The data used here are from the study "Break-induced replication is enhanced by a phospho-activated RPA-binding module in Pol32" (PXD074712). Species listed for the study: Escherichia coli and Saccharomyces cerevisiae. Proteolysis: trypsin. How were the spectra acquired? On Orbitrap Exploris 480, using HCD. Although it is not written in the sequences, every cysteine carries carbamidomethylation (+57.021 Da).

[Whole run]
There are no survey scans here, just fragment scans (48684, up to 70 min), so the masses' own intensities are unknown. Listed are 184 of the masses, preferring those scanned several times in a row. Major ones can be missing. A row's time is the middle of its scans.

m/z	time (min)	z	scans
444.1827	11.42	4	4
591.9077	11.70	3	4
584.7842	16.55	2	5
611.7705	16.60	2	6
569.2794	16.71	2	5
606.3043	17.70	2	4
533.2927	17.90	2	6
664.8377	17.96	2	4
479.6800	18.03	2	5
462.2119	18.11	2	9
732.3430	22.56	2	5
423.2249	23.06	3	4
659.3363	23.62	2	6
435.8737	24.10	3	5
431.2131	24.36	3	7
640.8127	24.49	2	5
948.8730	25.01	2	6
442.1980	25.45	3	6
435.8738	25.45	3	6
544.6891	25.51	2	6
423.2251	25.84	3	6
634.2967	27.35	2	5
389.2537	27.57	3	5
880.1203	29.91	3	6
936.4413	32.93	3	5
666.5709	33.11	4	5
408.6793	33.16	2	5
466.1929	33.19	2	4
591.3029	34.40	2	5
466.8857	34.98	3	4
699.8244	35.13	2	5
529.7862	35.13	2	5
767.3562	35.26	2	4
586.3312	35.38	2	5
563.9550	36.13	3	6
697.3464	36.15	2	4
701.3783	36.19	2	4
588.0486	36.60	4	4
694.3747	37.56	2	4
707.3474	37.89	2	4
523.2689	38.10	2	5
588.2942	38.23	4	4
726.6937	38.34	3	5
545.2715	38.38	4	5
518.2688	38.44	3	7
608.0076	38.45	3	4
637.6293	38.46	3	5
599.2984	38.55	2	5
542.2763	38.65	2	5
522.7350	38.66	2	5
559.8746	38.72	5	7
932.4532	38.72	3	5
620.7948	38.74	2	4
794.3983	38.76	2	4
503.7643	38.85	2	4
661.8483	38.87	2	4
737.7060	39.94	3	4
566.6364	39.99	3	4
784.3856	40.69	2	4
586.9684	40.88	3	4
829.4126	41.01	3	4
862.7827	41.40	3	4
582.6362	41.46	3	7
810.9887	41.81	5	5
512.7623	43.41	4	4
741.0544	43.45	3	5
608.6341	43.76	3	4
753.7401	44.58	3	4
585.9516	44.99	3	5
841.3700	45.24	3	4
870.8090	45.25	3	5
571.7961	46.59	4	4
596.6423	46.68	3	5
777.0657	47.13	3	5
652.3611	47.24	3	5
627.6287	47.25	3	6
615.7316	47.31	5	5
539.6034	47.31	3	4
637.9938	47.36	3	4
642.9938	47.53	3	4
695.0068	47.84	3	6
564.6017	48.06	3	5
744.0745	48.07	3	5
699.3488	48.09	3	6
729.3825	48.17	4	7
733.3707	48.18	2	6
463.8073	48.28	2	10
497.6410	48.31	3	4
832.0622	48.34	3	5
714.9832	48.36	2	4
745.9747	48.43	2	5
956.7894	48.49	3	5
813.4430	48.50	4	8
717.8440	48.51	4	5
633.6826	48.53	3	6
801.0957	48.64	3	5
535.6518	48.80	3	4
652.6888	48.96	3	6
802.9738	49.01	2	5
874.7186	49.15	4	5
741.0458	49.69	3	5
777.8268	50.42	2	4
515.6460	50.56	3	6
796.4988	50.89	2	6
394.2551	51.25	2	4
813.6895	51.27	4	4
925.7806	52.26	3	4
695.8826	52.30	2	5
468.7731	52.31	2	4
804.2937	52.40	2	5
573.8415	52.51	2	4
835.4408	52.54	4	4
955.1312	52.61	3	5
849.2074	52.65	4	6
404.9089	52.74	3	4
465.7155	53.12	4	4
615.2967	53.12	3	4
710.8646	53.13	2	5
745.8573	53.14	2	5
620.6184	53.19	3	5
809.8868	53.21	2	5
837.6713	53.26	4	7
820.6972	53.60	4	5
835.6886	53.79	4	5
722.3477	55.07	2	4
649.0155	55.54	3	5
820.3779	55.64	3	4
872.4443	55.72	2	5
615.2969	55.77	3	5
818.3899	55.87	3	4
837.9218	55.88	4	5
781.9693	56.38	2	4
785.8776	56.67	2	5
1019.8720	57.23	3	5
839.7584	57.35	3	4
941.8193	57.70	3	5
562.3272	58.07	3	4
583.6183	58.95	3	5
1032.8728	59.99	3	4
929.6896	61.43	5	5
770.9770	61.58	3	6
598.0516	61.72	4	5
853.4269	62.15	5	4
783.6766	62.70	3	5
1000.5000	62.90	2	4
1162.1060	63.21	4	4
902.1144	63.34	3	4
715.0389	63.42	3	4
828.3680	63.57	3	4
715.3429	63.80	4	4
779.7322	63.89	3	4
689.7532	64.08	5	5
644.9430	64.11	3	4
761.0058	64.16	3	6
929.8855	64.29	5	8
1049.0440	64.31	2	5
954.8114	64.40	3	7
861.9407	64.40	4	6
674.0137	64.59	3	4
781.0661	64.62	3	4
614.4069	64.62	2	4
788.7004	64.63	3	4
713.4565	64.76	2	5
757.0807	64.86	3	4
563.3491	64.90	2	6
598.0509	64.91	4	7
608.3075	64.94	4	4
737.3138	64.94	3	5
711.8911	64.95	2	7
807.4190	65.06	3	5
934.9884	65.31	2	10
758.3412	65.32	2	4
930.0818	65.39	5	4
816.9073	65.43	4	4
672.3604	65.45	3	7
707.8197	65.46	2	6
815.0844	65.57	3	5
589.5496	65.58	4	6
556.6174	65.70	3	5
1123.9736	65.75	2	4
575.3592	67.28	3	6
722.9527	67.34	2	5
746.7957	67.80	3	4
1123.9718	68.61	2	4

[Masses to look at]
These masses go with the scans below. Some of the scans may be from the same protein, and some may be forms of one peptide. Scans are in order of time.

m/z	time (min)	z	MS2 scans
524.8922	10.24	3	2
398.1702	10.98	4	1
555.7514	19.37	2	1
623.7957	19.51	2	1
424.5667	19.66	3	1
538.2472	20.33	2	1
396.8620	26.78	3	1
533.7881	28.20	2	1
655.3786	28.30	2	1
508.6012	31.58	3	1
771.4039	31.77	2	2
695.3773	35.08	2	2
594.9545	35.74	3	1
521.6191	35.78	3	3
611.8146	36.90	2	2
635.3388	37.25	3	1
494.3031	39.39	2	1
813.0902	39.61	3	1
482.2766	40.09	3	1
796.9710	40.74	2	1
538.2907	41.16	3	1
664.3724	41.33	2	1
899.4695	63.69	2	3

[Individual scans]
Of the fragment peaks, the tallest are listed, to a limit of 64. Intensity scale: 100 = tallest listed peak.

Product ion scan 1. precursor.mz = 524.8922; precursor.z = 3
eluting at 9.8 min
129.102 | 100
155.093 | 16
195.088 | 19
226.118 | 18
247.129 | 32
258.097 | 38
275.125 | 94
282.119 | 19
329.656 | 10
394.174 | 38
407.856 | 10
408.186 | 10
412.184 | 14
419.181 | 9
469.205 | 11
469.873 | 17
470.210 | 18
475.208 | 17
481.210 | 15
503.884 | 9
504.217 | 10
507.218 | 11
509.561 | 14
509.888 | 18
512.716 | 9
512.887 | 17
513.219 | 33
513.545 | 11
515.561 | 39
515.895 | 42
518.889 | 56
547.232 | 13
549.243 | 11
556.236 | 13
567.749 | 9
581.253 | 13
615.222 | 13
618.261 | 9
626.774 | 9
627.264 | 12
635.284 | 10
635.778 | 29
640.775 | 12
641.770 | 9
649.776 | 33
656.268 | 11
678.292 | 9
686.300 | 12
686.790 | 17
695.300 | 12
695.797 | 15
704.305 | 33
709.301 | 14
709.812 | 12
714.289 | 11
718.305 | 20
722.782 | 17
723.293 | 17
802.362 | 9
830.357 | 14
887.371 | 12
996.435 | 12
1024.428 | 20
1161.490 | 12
Likeliest peptide: none found

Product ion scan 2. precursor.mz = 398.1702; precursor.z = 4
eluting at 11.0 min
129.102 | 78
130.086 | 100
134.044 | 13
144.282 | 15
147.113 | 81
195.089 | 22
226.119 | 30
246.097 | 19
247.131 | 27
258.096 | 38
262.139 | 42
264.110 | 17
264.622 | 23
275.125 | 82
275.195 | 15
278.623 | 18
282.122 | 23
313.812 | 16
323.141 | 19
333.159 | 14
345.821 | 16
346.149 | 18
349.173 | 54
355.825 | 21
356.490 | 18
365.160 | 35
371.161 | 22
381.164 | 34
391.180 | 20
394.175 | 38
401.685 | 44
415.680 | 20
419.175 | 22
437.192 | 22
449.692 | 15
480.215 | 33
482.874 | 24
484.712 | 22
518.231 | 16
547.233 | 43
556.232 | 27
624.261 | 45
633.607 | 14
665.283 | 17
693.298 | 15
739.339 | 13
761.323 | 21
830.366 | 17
Likeliest peptide: no peptide assigned

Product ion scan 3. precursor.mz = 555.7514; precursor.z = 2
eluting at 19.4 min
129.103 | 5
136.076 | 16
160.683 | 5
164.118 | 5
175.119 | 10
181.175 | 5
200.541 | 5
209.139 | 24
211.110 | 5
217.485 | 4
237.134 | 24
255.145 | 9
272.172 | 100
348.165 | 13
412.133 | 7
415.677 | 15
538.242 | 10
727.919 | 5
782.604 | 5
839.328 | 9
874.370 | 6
Likeliest peptide: HVEGWDDPR
Reliability: highly likely, 90%
Close rivals: none
From: Glutamine--tRNA ligase (glnS, Q8X9H8)
Fragment ions: [(272.172, "y2"), (209.139, "a2"), (237.134, "b2"), (348.165, "b3-H2O"), (175.119, "y1"), (839.328, "b7"), (255.145, "y2-NH3"), (874.370, "y7")]

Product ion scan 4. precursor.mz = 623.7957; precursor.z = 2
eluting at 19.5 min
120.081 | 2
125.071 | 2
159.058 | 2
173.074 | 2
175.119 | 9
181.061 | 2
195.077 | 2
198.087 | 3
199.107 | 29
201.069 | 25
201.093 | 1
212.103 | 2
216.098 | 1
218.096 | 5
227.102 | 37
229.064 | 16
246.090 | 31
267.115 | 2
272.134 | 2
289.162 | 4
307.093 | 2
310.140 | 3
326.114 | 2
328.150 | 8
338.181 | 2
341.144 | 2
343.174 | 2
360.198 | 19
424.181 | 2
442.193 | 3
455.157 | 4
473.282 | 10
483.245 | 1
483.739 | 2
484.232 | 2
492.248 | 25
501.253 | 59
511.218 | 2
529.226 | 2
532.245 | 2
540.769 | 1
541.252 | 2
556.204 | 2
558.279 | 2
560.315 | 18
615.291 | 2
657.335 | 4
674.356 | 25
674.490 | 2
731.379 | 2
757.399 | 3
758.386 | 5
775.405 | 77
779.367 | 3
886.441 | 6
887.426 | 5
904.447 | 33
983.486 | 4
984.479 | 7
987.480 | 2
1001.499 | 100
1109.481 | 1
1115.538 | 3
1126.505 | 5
Likeliest peptide: MNPETNSIANR
Reliability: almost certain, 99%
Close rivals: none
From: NADH-quinone oxidoreductase subunit A (nuoA, P0AFC5)
Fragment ions: [(1001.499, "y9"), (775.405, "y7"), (501.253, "y9++"), (227.102, "internal PE"), (904.447, "y8"), (246.090, "b2"), (199.107, "internal PE-CO"), (492.248, "y9-H2O++"), (674.356, "y6"), (360.198, "y3"), (560.315, "y5"), (229.064, "b2-NH3"), (473.282, "y4"), (175.119, "y1"), (328.150, "internal PET"), (984.479, "y9-NH3"), (886.441, "y8-H2O"), (218.096, "a2"), (887.426, "y8-NH3"), (289.162, "y2"), (983.486, "y9-H2O"), (455.157, "b4-NH3"), (657.335, "y6-NH3"), (442.193, "internal NPET"), (1115.538, "y10"), (310.140, "internal PET-H2O"), (198.087, "internal TN-H2O"), (757.399, "y7-H2O"), (272.134, "y2-NH3"), (212.103, "internal NP"), (326.114, "b3-NH3"), (529.226, "internal PETNS"), (558.279, "y10++"), (343.174, "y3-NH3"), (341.144, "internal NPE"), (556.204, "b5-NH3"), (216.098, "internal TN")]

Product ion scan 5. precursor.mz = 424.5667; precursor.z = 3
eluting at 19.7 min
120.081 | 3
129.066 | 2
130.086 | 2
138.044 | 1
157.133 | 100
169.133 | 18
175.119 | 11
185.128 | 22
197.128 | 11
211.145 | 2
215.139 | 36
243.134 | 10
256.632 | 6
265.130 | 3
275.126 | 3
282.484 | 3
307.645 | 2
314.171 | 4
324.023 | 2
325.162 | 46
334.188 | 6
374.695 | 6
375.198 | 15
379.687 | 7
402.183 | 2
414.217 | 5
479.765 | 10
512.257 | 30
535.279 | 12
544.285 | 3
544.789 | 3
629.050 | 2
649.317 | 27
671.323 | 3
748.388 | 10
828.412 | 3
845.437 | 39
Likeliest peptide: AIEIPVHHAER
Reliability: almost certain, 99%
Close rivals: none
From: Undecaprenyl-phosphate 4-deoxy-4-formamido-L-arabinose transferase (arnC, Q8XDZ5)
Fragment ions: [(157.133, "a2"), (325.162, "y5++"), (845.437, "y7"), (215.139, "internal IE-CO"), (512.257, "y4"), (649.317, "y5"), (185.128, "b2"), (169.133, "internal PV-CO"), (375.198, "y3"), (535.279, "y9-H2O++"), (197.128, "internal PV"), (175.119, "y1"), (479.765, "y8++"), (748.388, "y6"), (243.134, "internal IE"), (334.188, "internal PVH"), (256.632, "y4++"), (374.695, "y6++"), (414.217, "y7-H2O++"), (314.171, "b3"), (544.789, "y9++ isotope"), (544.285, "y9++"), (671.323, "internal PVHHAE"), (828.412, "y7-NH3"), (275.126, "internal HH"), (211.145, "internal IP")]

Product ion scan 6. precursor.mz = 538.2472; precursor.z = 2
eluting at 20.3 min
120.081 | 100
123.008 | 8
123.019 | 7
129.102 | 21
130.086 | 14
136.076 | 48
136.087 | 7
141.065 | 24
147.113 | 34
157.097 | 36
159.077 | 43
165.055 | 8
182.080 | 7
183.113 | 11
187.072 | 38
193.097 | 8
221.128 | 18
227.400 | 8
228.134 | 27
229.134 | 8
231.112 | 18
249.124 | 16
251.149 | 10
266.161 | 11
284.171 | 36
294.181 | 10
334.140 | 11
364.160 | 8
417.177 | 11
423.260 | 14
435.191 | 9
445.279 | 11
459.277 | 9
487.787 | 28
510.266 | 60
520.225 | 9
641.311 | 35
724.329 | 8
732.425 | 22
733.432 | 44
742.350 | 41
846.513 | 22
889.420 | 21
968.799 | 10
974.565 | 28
Likeliest peptide: GEFTMPEHK
Reliability: almost certain, 99%
Close rivals: none
From: Right origin-binding protein (rob, P0ACI1)
Fragment ions: [(120.081, "Imm-F"), (510.266, "y4"), (159.077, "a2"), (742.350, "y6"), (187.072, "b2"), (284.171, "y2"), (641.311, "y5"), (147.113, "y1"), (129.102, "y1-H2O"), (889.420, "y7"), (231.112, "internal FT-H2O"), (221.128, "internal FT-CO"), (249.124, "internal FT"), (130.086, "y1-NH3"), (334.140, "b3"), (266.161, "y2-H2O"), (417.177, "b4-H2O"), (435.191, "b4"), (364.160, "internal PEH")]

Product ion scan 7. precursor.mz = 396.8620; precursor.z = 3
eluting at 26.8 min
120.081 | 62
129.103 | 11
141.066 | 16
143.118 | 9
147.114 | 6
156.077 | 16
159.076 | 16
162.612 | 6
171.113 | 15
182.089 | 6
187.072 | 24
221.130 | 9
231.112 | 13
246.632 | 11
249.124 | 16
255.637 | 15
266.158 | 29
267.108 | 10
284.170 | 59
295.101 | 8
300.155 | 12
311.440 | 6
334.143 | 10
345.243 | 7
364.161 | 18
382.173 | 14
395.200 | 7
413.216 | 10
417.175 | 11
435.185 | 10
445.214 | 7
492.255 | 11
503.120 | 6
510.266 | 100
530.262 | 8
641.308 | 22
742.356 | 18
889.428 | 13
Compared with scan 6, the neutral mass is about 113.08 Da heavier. The peaks in common include scan 6's y1, y2, y4, y5, y6 and y7. Moved by the same mass: scan 6's b2 to 300.155 (b3 here).
Likeliest peptide: LGEFTMPEHK
Reliability: almost certain, 99%
Close rivals: none
From: Right origin-binding protein (rob, P0ACI1)
Fragment ions: [(510.266, "y4"), (120.081, "Imm-F"), (284.170, "y2"), (187.072, "internal GE"), (641.308, "y5"), (364.161, "internal PEH"), (742.356, "y6"), (249.124, "internal FT"), (159.076, "internal GE-CO"), (171.113, "b2"), (255.637, "y4++"), (889.428, "y7"), (231.112, "internal FT-H2O"), (300.155, "b3"), (129.103, "y1-H2O"), (492.255, "y4-H2O"), (246.632, "y4-H2O++"), (435.185, "internal GEFT"), (267.108, "internal EH"), (413.216, "y3"), (143.118, "a2"), (221.130, "internal FT-CO"), (530.262, "b5-H2O"), (445.214, "y7++"), (395.200, "y3-H2O"), (147.114, "y1")]

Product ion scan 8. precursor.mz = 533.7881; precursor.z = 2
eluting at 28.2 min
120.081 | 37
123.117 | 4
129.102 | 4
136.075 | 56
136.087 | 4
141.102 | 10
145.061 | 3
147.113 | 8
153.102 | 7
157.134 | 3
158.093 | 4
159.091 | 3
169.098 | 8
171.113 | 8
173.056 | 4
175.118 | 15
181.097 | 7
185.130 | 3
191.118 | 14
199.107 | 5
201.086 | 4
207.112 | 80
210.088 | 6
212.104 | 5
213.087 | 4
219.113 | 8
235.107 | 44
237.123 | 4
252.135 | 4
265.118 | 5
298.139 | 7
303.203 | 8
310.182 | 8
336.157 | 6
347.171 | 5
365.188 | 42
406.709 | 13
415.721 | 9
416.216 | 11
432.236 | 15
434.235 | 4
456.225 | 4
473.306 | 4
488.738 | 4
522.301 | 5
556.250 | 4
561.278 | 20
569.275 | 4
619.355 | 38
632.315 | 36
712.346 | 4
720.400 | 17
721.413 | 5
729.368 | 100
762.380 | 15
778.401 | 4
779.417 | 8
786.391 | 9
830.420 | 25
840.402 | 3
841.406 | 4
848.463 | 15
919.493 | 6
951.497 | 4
Likeliest peptide: FAQTPALYR
Reliability: almost certain, 99%
Close rivals: none
From: Right origin-binding protein (rob, P0ACI1)
Fragment ions: [(136.075, "Imm-Y"), (619.355, "y5"), (120.081, "Imm-F"), (720.400, "y6"), (175.118, "y1"), (848.463, "y7"), (191.118, "a2"), (416.216, "y7-NH3++"), (310.182, "y5++"), (219.113, "b2"), (919.493, "y8"), (522.301, "y4"), (347.171, "b3"), (434.235, "y3-NH3"), (158.093, "y1-NH3")]

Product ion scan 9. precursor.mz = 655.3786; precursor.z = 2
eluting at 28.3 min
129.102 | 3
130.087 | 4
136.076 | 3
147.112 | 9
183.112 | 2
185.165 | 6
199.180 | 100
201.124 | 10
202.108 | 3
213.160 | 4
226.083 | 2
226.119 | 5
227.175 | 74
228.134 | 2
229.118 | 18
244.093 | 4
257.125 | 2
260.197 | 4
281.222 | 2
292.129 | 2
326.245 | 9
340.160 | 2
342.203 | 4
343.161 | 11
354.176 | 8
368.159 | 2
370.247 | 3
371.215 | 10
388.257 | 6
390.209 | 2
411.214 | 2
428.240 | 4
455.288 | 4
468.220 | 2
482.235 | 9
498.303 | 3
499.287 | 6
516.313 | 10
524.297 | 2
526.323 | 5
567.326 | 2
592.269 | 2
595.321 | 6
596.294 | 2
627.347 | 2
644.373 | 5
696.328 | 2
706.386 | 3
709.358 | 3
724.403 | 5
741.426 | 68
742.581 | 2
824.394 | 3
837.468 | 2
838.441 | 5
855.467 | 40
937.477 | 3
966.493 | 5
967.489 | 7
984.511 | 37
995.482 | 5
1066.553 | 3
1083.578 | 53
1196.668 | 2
Likeliest peptide: LIVENPQQQLK
Reliability: almost certain, 99%
Close rivals: none
From: PTS system galactitol-specific EIIA component (gatA, P69814)
Fragment ions: [(199.180, "a2"), (227.175, "b2"), (741.426, "y6"), (1083.578, "y9"), (855.467, "y7"), (984.511, "y8"), (229.118, "internal VE"), (343.161, "internal VEN"), (371.215, "y6++"), (201.124, "internal VE-CO"), (516.313, "y4"), (147.112, "y1"), (326.245, "b3"), (482.235, "internal PQQQ"), (354.176, "internal PQQ"), (967.489, "y8-NH3"), (388.257, "y3"), (185.165, "internal IV-CO"), (499.287, "y4-NH3"), (595.321, "internal PQQQL"), (724.403, "y6-NH3"), (644.373, "y5"), (966.493, "y8-H2O"), (226.119, "internal PQ"), (838.441, "y7-NH3"), (213.160, "internal IV"), (342.203, "internal IVE"), (260.197, "y2"), (244.093, "internal EN"), (455.288, "b4"), (130.087, "y1-NH3"), (428.240, "y7++"), (1066.553, "y9-NH3"), (129.102, "y1-H2O"), (498.303, "y4-H2O"), (370.247, "y3-H2O"), (226.083, "internal EN-H2O"), (627.347, "y5-NH3"), (468.220, "internal NPQQ"), (340.160, "internal NPQ"), (257.125, "internal QQ"), (1196.668, "y10")]

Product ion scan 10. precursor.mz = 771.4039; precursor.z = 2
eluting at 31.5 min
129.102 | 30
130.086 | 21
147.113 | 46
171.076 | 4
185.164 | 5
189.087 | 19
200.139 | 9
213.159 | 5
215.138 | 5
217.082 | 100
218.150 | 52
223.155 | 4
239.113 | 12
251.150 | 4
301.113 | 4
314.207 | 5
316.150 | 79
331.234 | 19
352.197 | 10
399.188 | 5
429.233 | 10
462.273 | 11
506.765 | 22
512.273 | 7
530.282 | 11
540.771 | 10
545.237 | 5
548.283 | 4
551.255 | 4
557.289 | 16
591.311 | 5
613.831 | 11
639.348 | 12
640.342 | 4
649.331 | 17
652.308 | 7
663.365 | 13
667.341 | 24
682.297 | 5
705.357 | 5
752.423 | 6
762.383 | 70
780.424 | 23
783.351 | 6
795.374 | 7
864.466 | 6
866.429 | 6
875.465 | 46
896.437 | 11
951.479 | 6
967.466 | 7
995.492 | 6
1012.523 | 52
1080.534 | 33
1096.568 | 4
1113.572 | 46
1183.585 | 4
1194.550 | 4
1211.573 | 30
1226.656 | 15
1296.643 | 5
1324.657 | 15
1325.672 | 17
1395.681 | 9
Likeliest peptide: SEVLTHIGNEMLAK
Reliability: almost certain, 99%
Close rivals: none
From: PTS system galactitol-specific EIIA component (gatA, P69814)
Fragment ions: [(217.082, "b2"), (316.150, "b3"), (762.383, "y7"), (1012.523, "y9"), (218.150, "y2"), (147.113, "y1"), (1113.572, "y10"), (875.465, "y8"), (1080.534, "b10"), (129.102, "y1-H2O"), (1211.573, "b11"), (667.341, "b6"), (780.424, "b7"), (506.765, "y9++"), (130.086, "y1-NH3"), (189.087, "a2"), (331.234, "y3"), (649.331, "b6-H2O"), (1325.672, "b12 isotope"), (557.289, "y10++"), (1226.656, "y11"), (1324.657, "b12"), (663.365, "y12++"), (639.348, "a6"), (239.113, "internal TH"), (530.282, "b5"), (462.273, "y4"), (613.831, "y11++"), (429.233, "b4"), (540.771, "b10++"), (352.197, "internal LTH"), (200.139, "y2-H2O"), (1395.681, "b13"), (512.273, "b5-H2O"), (951.479, "b9"), (995.492, "y9-NH3"), (185.164, "internal VL-CO"), (705.357, "y6"), (213.159, "internal VL"), (314.207, "y3-NH3"), (591.311, "y5"), (215.138, "internal LT"), (1194.550, "b11-NH3"), (251.150, "internal HI"), (301.113, "internal GNE"), (548.283, "y10-H2O++"), (223.155, "internal HI-CO")]

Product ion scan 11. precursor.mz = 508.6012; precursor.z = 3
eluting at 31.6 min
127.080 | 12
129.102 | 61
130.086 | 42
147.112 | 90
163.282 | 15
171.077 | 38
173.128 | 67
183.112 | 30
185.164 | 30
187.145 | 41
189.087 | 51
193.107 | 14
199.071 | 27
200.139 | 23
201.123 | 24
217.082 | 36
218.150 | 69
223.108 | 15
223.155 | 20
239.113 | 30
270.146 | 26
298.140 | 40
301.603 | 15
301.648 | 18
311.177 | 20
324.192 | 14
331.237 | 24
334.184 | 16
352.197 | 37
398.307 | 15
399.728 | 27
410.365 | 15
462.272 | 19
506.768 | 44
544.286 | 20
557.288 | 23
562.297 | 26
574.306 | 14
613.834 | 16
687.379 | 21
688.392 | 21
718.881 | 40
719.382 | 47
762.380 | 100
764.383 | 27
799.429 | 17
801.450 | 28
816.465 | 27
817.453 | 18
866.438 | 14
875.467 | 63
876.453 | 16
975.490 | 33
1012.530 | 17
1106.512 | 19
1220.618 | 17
Likeliest peptide: SE[Dehydrated]VLTHIGNEMLAK
Reliability: about even, 40%
Close rivals: S[Dehydrated]EVLTHIGNEMLAK (less likely, 15%)
Localization is not certain.
From: PTS system galactitol-specific EIIA component (gatA, P69814), if the peptide is right
Fragment ions under the best match: [(762.380, "y7"), (147.112, "y1"), (218.150, "y2"), (875.467, "y8"), (129.102, "y1-H2O"), (719.382, "y13++ isotope"), (506.768, "y9++"), (130.086, "y1-NH3"), (718.881, "y13++"), (298.140, "b3"), (171.077, "a2"), (352.197, "internal LTH"), (239.113, "internal TH"), (199.071, "b2"), (270.146, "a3"), (331.237, "y3"), (201.123, "y2-NH3"), (557.288, "y10++"), (200.139, "y2-H2O"), (462.272, "y4"), (1012.530, "y9"), (613.834, "y11++"), (324.192, "internal E[Dehydrated]VL")]

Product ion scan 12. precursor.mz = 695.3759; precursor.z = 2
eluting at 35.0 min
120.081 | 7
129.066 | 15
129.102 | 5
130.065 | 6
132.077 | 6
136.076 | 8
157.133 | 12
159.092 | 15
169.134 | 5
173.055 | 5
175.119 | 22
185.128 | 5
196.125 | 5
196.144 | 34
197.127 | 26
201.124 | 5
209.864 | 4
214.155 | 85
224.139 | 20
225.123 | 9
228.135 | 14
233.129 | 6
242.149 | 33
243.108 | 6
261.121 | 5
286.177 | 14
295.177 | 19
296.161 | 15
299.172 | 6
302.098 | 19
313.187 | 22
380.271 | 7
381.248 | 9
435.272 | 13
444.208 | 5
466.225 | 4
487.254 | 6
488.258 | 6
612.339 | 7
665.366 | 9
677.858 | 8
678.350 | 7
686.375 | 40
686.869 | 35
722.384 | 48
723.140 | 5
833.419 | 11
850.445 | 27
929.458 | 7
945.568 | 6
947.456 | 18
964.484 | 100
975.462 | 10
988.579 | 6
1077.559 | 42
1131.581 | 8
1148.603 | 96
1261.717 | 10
Likeliest peptide: QIAINQGTEFIR
Reliability: almost certain, 99%
Close rivals: none
From: Flagellar L-ring protein (flgH, P0A6S1)
Fragment ions: [(964.484, "y8"), (1148.603, "y10"), (214.155, "a2"), (722.384, "y6"), (1077.559, "y9"), (686.375, "precursor-H2O++"), (686.869, "precursor-NH3++"), (242.149, "b2"), (850.445, "y7"), (313.187, "b3"), (175.119, "y1"), (224.139, "b2-H2O"), (295.177, "b3-H2O"), (947.456, "y8-NH3"), (296.161, "b3-NH3"), (228.135, "internal IN"), (435.272, "y3"), (157.133, "internal IA-CO"), (833.419, "y7-NH3"), (665.366, "y5"), (225.123, "b2-NH3"), (1131.581, "y10-NH3"), (120.081, "Imm-F"), (243.108, "internal NQ"), (299.172, "internal AIN"), (185.128, "internal IA")]

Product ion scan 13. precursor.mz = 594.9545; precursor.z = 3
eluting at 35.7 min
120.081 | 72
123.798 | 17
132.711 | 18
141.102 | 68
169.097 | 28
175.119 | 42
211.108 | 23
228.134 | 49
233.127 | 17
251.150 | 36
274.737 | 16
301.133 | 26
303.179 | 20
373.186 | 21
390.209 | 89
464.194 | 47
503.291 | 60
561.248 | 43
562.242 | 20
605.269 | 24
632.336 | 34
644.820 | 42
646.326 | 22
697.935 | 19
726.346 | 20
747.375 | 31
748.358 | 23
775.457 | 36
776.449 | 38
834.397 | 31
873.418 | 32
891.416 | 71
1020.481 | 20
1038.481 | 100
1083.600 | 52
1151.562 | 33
Likeliest peptide: APYYHLFGSDELSQR
Reliability: almost certain, 99%
Close rivals: none
From: NADH-quinone oxidoreductase subunit G (nuoG, Q8XCX2)
Fragment ions: [(1038.481, "y9"), (390.209, "y3"), (120.081, "Imm-F"), (891.416, "y8"), (141.102, "a2"), (503.291, "y4"), (464.194, "internal YYH"), (561.248, "internal PYYH"), (644.820, "y11++"), (175.119, "y1"), (251.150, "internal HL"), (632.336, "y5"), (1151.562, "y10"), (873.418, "y8-H2O"), (747.375, "y6"), (834.397, "y7"), (169.097, "b2"), (373.186, "b6++"), (726.346, "y12++"), (1020.481, "y9-H2O"), (303.179, "y2")]

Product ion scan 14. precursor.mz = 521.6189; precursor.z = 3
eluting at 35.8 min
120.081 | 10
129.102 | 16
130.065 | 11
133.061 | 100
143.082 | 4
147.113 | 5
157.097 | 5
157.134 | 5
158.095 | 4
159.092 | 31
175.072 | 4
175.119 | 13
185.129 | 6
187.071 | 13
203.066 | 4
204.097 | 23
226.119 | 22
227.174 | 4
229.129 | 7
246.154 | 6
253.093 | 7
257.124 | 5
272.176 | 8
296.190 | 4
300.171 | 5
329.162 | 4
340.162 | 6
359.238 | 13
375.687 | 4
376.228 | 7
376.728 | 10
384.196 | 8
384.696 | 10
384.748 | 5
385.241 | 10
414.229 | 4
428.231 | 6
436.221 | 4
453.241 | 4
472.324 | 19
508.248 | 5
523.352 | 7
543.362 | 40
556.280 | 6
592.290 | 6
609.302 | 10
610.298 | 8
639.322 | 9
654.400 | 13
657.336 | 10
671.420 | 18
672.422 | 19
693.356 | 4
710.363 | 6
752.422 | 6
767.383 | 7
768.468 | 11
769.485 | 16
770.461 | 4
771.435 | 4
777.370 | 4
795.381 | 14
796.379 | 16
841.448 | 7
Likeliest peptide: GVVHDTWPQALIAR
Reliability: almost certain, 99%
Close rivals: none
From: PTS system galactitol-specific EIIA component (gatA, P69814)
Fragment ions: [(543.362, "y5"), (159.092, "Imm-W"), (472.324, "y4"), (671.420, "y6"), (129.102, "a2"), (795.381, "b7"), (654.400, "y6-NH3"), (175.119, "y1"), (359.238, "y3"), (768.468, "y7"), (609.302, "b6"), (376.228, "y7-NH3++"), (767.383, "a7"), (229.129, "y2-NH3"), (246.154, "y2"), (157.097, "b2"), (508.248, "b5"), (777.370, "b7-H2O"), (158.095, "y1-NH3")]

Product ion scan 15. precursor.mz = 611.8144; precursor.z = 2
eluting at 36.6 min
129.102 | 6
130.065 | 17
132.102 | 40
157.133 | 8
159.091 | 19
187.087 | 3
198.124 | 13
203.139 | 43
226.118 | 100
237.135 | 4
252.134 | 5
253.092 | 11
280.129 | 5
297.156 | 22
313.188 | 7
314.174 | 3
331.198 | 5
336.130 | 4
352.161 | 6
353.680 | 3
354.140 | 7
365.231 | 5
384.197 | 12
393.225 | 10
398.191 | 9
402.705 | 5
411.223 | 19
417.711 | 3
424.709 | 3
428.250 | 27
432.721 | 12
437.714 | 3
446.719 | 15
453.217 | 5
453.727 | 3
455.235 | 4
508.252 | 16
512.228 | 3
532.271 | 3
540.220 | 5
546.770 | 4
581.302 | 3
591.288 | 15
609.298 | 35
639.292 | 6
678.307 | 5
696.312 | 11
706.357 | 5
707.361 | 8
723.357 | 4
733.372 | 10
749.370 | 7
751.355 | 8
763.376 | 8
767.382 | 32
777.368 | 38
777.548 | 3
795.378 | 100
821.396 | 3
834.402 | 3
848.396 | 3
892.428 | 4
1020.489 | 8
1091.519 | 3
Compared with scan 14, the neutral mass is about 340.22 Da lighter. The peaks in common include that scan's b5, b6 and b7. Shifted by that mass: scan 14's y4 to 132.102 (y1 here), y5 to 203.139 (y2 here), y6 to 331.198 (y3 here), y7 to 428.250 (y4 here).
Likeliest peptide: GVVHDTWPQAL
Reliability: almost certain, 99%
Close rivals: none
From: PTS system galactitol-specific EIIA component (gatA, P69814)
Fragment ions: [(795.378, "b7"), (226.118, "internal PQ"), (203.139, "y2"), (132.102, "y1"), (777.368, "b7-H2O"), (609.298, "b6"), (767.382, "a7"), (428.250, "y4"), (297.156, "internal PQA"), (411.223, "y4-NH3"), (159.091, "Imm-W"), (508.252, "b5"), (446.719, "b8++"), (591.288, "b6-H2O"), (198.124, "internal PQ-CO"), (253.092, "internal HD"), (393.225, "b4"), (398.191, "b7++"), (1020.489, "b9"), (313.188, "y3-H2O"), (354.140, "internal HDT"), (352.161, "internal VHD"), (129.102, "a2"), (540.220, "internal HDTW"), (365.231, "a4"), (331.198, "y3"), (336.130, "internal HDT-H2O"), (892.428, "b8"), (237.135, "internal VH"), (581.302, "a6"), (1091.519, "b10"), (437.714, "b8-H2O++"), (314.174, "y3-NH3")]

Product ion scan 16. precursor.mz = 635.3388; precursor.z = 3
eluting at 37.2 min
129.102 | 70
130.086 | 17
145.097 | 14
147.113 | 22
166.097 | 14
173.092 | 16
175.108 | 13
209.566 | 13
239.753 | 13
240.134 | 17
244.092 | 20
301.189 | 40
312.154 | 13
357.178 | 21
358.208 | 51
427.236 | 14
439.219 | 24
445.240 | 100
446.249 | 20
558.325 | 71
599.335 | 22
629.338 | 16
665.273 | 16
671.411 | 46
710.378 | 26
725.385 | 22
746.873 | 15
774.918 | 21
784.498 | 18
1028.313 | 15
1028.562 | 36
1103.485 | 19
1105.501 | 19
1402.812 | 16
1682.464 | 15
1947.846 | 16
Likeliest peptide: QDLVYEKEDLLISGPGK
Reliability: almost certain, 99%
Close rivals: none
From: NADH-quinone oxidoreductase subunit I (nuoI, P0AFD8)
Fragment ions: [(445.240, "y5"), (558.325, "y6"), (129.102, "y1-H2O"), (358.208, "y4"), (671.411, "y7"), (301.189, "y3"), (1028.562, "y10"), (439.219, "b4-NH3"), (147.113, "y1"), (357.178, "b3"), (244.092, "b2"), (1103.485, "b9-NH3"), (784.498, "y8"), (130.086, "y1-NH3"), (629.338, "precursor-H2O+++"), (427.236, "y5-H2O")]

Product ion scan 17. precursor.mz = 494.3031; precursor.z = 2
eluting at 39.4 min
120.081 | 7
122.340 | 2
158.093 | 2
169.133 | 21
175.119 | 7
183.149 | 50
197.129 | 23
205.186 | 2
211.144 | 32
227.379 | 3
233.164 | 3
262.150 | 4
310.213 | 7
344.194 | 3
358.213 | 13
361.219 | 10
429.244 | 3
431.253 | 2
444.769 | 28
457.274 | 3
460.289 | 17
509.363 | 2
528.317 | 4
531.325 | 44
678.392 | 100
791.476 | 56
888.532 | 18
Likeliest peptide: VPLFAVVSR
Reliability: almost certain, 99%
Close rivals: none
From: Glycogen synthase (glgA, P0A6V0)
Fragment ions: [(678.392, "y6"), (791.476, "y7"), (183.149, "internal PL-CO"), (531.325, "y5"), (211.144, "internal PL"), (444.769, "y8++"), (197.129, "b2"), (169.133, "a2"), (888.532, "y8"), (460.289, "y4"), (358.213, "internal PLF"), (361.219, "y3"), (175.119, "y1"), (310.213, "b3"), (120.081, "Imm-F"), (528.317, "b5"), (262.150, "y2"), (344.194, "y3-NH3"), (158.093, "y1-NH3")]

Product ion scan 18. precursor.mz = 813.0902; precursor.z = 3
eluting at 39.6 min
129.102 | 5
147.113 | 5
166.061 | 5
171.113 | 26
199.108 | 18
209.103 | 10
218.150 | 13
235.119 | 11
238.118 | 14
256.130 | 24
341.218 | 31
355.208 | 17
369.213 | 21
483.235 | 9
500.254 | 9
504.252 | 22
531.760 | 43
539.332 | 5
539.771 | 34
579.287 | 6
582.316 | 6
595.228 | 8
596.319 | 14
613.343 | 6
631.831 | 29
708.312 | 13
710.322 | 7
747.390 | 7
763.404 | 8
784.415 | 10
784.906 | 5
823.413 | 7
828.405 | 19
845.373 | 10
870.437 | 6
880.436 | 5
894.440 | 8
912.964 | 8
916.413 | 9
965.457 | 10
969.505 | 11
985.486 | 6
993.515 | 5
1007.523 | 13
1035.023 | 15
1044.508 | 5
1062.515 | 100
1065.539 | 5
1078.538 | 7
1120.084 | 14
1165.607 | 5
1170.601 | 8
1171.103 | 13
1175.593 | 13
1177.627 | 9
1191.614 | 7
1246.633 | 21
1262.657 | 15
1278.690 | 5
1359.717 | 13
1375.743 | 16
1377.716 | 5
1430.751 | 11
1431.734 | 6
Likeliest peptide: PTGIMLEQHAIAIPHCEAIHAK
Reliability: almost certain, 99%
Close rivals: none
From: PTS system galactitol-specific EIIA component (gatA, P69814)
Fragment ions: [(1062.515, "y9"), (531.760, "y9++"), (539.771, "b10++"), (341.218, "a4"), (631.831, "b12++"), (171.113, "a2"), (256.130, "b3"), (504.252, "b9++"), (1246.633, "y11"), (369.213, "b4"), (828.405, "y7"), (199.108, "b2"), (355.208, "y3"), (1375.743, "b13"), (1262.657, "b12"), (1035.023, "y18++"), (1120.084, "y20++"), (238.118, "b3-H2O"), (596.319, "b11++"), (1359.717, "y12"), (708.312, "internal PHCEAI"), (218.150, "y2"), (1175.593, "y10"), (1171.103, "y21++ isotope"), (969.505, "y17++"), (1430.751, "y13"), (235.119, "internal PH"), (784.415, "y14++"), (965.457, "y8"), (209.103, "internal HA"), (483.235, "y8++"), (500.254, "b5"), (1170.601, "y21++"), (595.228, "internal PHCEA"), (912.964, "y16++"), (1078.538, "b10"), (1191.614, "b11"), (870.437, "b8"), (985.486, "b18++"), (613.343, "b6"), (1044.508, "y9-H2O"), (129.102, "y1-H2O"), (539.332, "y5"), (147.113, "y1")]

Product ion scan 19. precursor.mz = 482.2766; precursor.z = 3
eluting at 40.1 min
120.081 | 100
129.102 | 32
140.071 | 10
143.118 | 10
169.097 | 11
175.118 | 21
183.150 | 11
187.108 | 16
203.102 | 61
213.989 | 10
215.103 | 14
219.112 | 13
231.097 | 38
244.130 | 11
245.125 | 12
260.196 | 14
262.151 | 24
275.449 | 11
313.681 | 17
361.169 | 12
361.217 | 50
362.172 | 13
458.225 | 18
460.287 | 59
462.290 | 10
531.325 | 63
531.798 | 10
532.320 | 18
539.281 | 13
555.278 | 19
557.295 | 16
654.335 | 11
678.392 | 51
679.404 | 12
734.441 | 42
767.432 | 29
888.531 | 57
Against scan 17, this peptide measures about 457.22 Da heavier. Recurring here: that scan's y1, y2, y3, y4, y5, y6 and y8. Shifted by that mass: scan 17's b2 to 654.335 (b6 here), b3 to 767.432 (b7 here).
Likeliest peptide: VDDKVPLFAVVSR
Reliability: almost certain, 99%
Close rivals: none
From: Glycogen synthase (glgA, P0A6V0)
Fragment ions: [(120.081, "Imm-F"), (531.325, "y5"), (460.287, "y4"), (888.531, "y8"), (678.392, "y6"), (361.217, "y3"), (767.432, "b7"), (262.151, "y2"), (175.118, "y1"), (458.225, "b4"), (557.295, "b5"), (187.108, "a2"), (215.103, "b2"), (219.112, "internal FA"), (539.281, "b5-H2O"), (245.125, "y2-NH3"), (654.335, "b6"), (244.130, "internal DK")]

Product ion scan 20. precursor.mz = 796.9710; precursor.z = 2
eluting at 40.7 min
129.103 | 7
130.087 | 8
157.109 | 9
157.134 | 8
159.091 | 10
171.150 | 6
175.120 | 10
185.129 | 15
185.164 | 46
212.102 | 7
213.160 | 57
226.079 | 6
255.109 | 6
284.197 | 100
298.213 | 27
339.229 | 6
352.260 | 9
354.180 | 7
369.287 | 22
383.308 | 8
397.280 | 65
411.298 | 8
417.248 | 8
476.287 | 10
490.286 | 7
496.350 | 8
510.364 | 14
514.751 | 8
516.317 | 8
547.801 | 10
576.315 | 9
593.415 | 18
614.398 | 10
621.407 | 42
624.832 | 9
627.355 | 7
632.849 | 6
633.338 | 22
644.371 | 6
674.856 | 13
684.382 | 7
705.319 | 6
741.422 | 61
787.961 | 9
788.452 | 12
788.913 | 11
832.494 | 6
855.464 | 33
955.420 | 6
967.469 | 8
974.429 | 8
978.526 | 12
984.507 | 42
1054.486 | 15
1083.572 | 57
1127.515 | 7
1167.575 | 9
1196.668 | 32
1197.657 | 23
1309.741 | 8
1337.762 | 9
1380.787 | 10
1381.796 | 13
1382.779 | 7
Relative to scan 9, this peptide measures about 283.18 Da heavier. Shared peaks include that scan's y4, y5, y6, y7, y8, y9 and y10. Shifted by that mass: that scan's b2 to 510.364 (b5 here).
Likeliest peptide: VIALIVENPQQQLK
Reliability: almost certain, 99%
Close rivals: none
From: PTS system galactitol-specific EIIA component (gatA, P69814)
Fragment ions: [(284.197, "b3"), (397.280, "b4"), (741.422, "y6"), (213.160, "b2"), (1083.572, "y9"), (185.164, "a2"), (984.507, "y8"), (855.464, "y7"), (1196.668, "y10"), (298.213, "internal IAL"), (369.287, "a4"), (185.129, "internal IA"), (510.364, "b5"), (1381.796, "y12 isotope"), (788.452, "precursor-NH3++"), (1380.787, "y12"), (787.961, "precursor-H2O++"), (1309.741, "y11"), (516.317, "y4"), (130.087, "y1-NH3"), (411.298, "internal IALI"), (967.469, "y8-NH3"), (157.134, "internal IA-CO"), (212.102, "internal NP"), (129.103, "y1-H2O"), (644.371, "y5")]

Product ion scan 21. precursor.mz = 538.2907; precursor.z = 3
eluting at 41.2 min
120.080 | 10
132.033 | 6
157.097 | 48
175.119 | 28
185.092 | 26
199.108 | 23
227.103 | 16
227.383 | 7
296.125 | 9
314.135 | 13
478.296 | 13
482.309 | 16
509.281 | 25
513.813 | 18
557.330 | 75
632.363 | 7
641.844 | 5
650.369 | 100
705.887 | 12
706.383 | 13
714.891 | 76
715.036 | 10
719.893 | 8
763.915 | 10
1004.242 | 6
Likeliest peptide: SPEWSAFGIRPPLR
Reliability: almost certain, 99%
Close rivals: none
From: Right origin-binding protein (rob, P0ACI1)
Fragment ions: [(650.369, "y11++"), (714.891, "y12++"), (557.330, "y10++"), (157.097, "a2"), (175.119, "y1"), (185.092, "b2"), (509.281, "y13+++"), (199.108, "internal PE-CO"), (513.813, "y9++"), (227.103, "internal PE"), (482.309, "y4"), (314.135, "b3"), (478.296, "y8++"), (706.383, "y12-NH3++"), (705.887, "y12-H2O++"), (120.080, "Imm-F"), (296.125, "b3-H2O")]

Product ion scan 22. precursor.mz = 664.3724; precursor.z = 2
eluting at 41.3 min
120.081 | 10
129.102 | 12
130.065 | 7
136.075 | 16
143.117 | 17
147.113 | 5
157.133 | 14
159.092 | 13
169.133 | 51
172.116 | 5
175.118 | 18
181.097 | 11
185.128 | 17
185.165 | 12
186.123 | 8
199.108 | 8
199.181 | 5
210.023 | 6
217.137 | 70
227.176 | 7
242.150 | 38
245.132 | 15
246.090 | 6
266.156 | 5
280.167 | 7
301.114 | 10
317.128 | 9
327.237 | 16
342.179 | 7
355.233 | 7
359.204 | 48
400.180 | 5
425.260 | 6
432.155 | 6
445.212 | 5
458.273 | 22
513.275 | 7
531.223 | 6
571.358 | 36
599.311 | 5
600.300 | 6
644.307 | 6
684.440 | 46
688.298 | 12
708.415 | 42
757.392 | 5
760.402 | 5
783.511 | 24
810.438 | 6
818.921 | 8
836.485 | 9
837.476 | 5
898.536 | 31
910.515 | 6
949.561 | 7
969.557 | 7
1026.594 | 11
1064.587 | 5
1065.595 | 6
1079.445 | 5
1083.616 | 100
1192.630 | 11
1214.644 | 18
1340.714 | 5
Likeliest peptide: IMGGADVILVPSR
Reliability: almost certain, 99%
Close rivals: none
From: Glycogen synthase (glgA, P0A6V0)
Fragment ions: [(1083.616, "y11"), (217.137, "a2"), (359.204, "y3"), (684.440, "y6"), (571.358, "y5"), (898.536, "y8"), (783.511, "y7"), (458.273, "y4"), (175.118, "y1"), (245.132, "b2"), (1026.594, "y10"), (301.114, "internal GGAD"), (317.128, "internal MGGA"), (342.179, "y3-NH3"), (227.176, "internal IL"), (246.090, "internal MGG"), (644.307, "b7"), (199.181, "internal IL-CO"), (757.392, "b8")]
Probable second peptide in the scan: ALGIPTVM[Oxidation]GADIQPSVLHR/3 at m/z 664.36, with b2 185.128, b3 242.150, b4 355.233, y3 425.260, y6 708.415, y8 949.561, y9 1064.587

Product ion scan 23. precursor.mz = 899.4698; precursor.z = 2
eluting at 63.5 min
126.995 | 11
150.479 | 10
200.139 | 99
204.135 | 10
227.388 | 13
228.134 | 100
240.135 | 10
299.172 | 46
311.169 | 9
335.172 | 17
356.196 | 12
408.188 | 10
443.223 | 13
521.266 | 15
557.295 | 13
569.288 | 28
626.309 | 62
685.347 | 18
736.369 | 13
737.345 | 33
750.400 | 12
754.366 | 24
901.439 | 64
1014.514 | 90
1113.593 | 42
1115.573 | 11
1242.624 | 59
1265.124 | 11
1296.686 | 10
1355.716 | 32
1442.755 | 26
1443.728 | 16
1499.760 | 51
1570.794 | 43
Likeliest peptide: not identified

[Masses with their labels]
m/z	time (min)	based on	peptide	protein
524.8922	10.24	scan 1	unassigned	-
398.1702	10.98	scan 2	unassigned	-
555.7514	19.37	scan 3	HVEGWDDPR	glnS
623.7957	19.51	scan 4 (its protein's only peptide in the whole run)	MNPETNSIANR	nuoA (rests on one peptide)
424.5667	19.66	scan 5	AIEIPVHHAER	arnC
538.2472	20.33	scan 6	GEFTMPEHK	rob
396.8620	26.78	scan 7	LGEFTMPEHK	rob
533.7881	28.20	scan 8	FAQTPALYR	rob
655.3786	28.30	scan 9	LIVENPQQQLK	gatA
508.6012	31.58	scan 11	SE[Dehydrated]VLTHIGNEMLAK (only a guess)	gatA, if the peptide is right
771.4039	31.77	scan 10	SEVLTHIGNEMLAK	gatA
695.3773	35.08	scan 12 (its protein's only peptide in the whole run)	QIAINQGTEFIR	flgH (rests on one peptide)
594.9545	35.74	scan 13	APYYHLFGSDELSQR	nuoG
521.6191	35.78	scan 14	GVVHDTWPQALIAR	gatA
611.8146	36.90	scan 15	GVVHDTWPQAL	gatA
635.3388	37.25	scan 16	QDLVYEKEDLLISGPGK	nuoI
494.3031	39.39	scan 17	VPLFAVVSR	glgA
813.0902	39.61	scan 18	PTGIMLEQHAIAIPHCEAIHAK	gatA
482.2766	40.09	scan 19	VDDKVPLFAVVSR	glgA
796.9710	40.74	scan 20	VIALIVENPQQQLK	gatA
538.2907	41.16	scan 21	SPEWSAFGIRPPLR	rob
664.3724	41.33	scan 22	IMGGADVILVPSR	glgA
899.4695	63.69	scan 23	unassigned	-

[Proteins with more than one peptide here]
- Scans 6, 7, 8 and 21: 4 peptides of Right origin-binding protein (rob, P0ACI1). These scans cover residues 96-104 and 106-129 of its 289 residues.
- Scans 9, 10, 14, 15, 18 and 20: 6 peptides of PTS system galactitol-specific EIIA component (gatA, P69814). These scans cover residues 16-43, 48-69 and 98-111 of its 150 residues. Scan 11 may belong here too.
- Scans 17, 19 and 22: 3 peptides of Glycogen synthase (glgA, P0A6V0). These scans cover residues 288-300 and 363-375 of its 477 residues.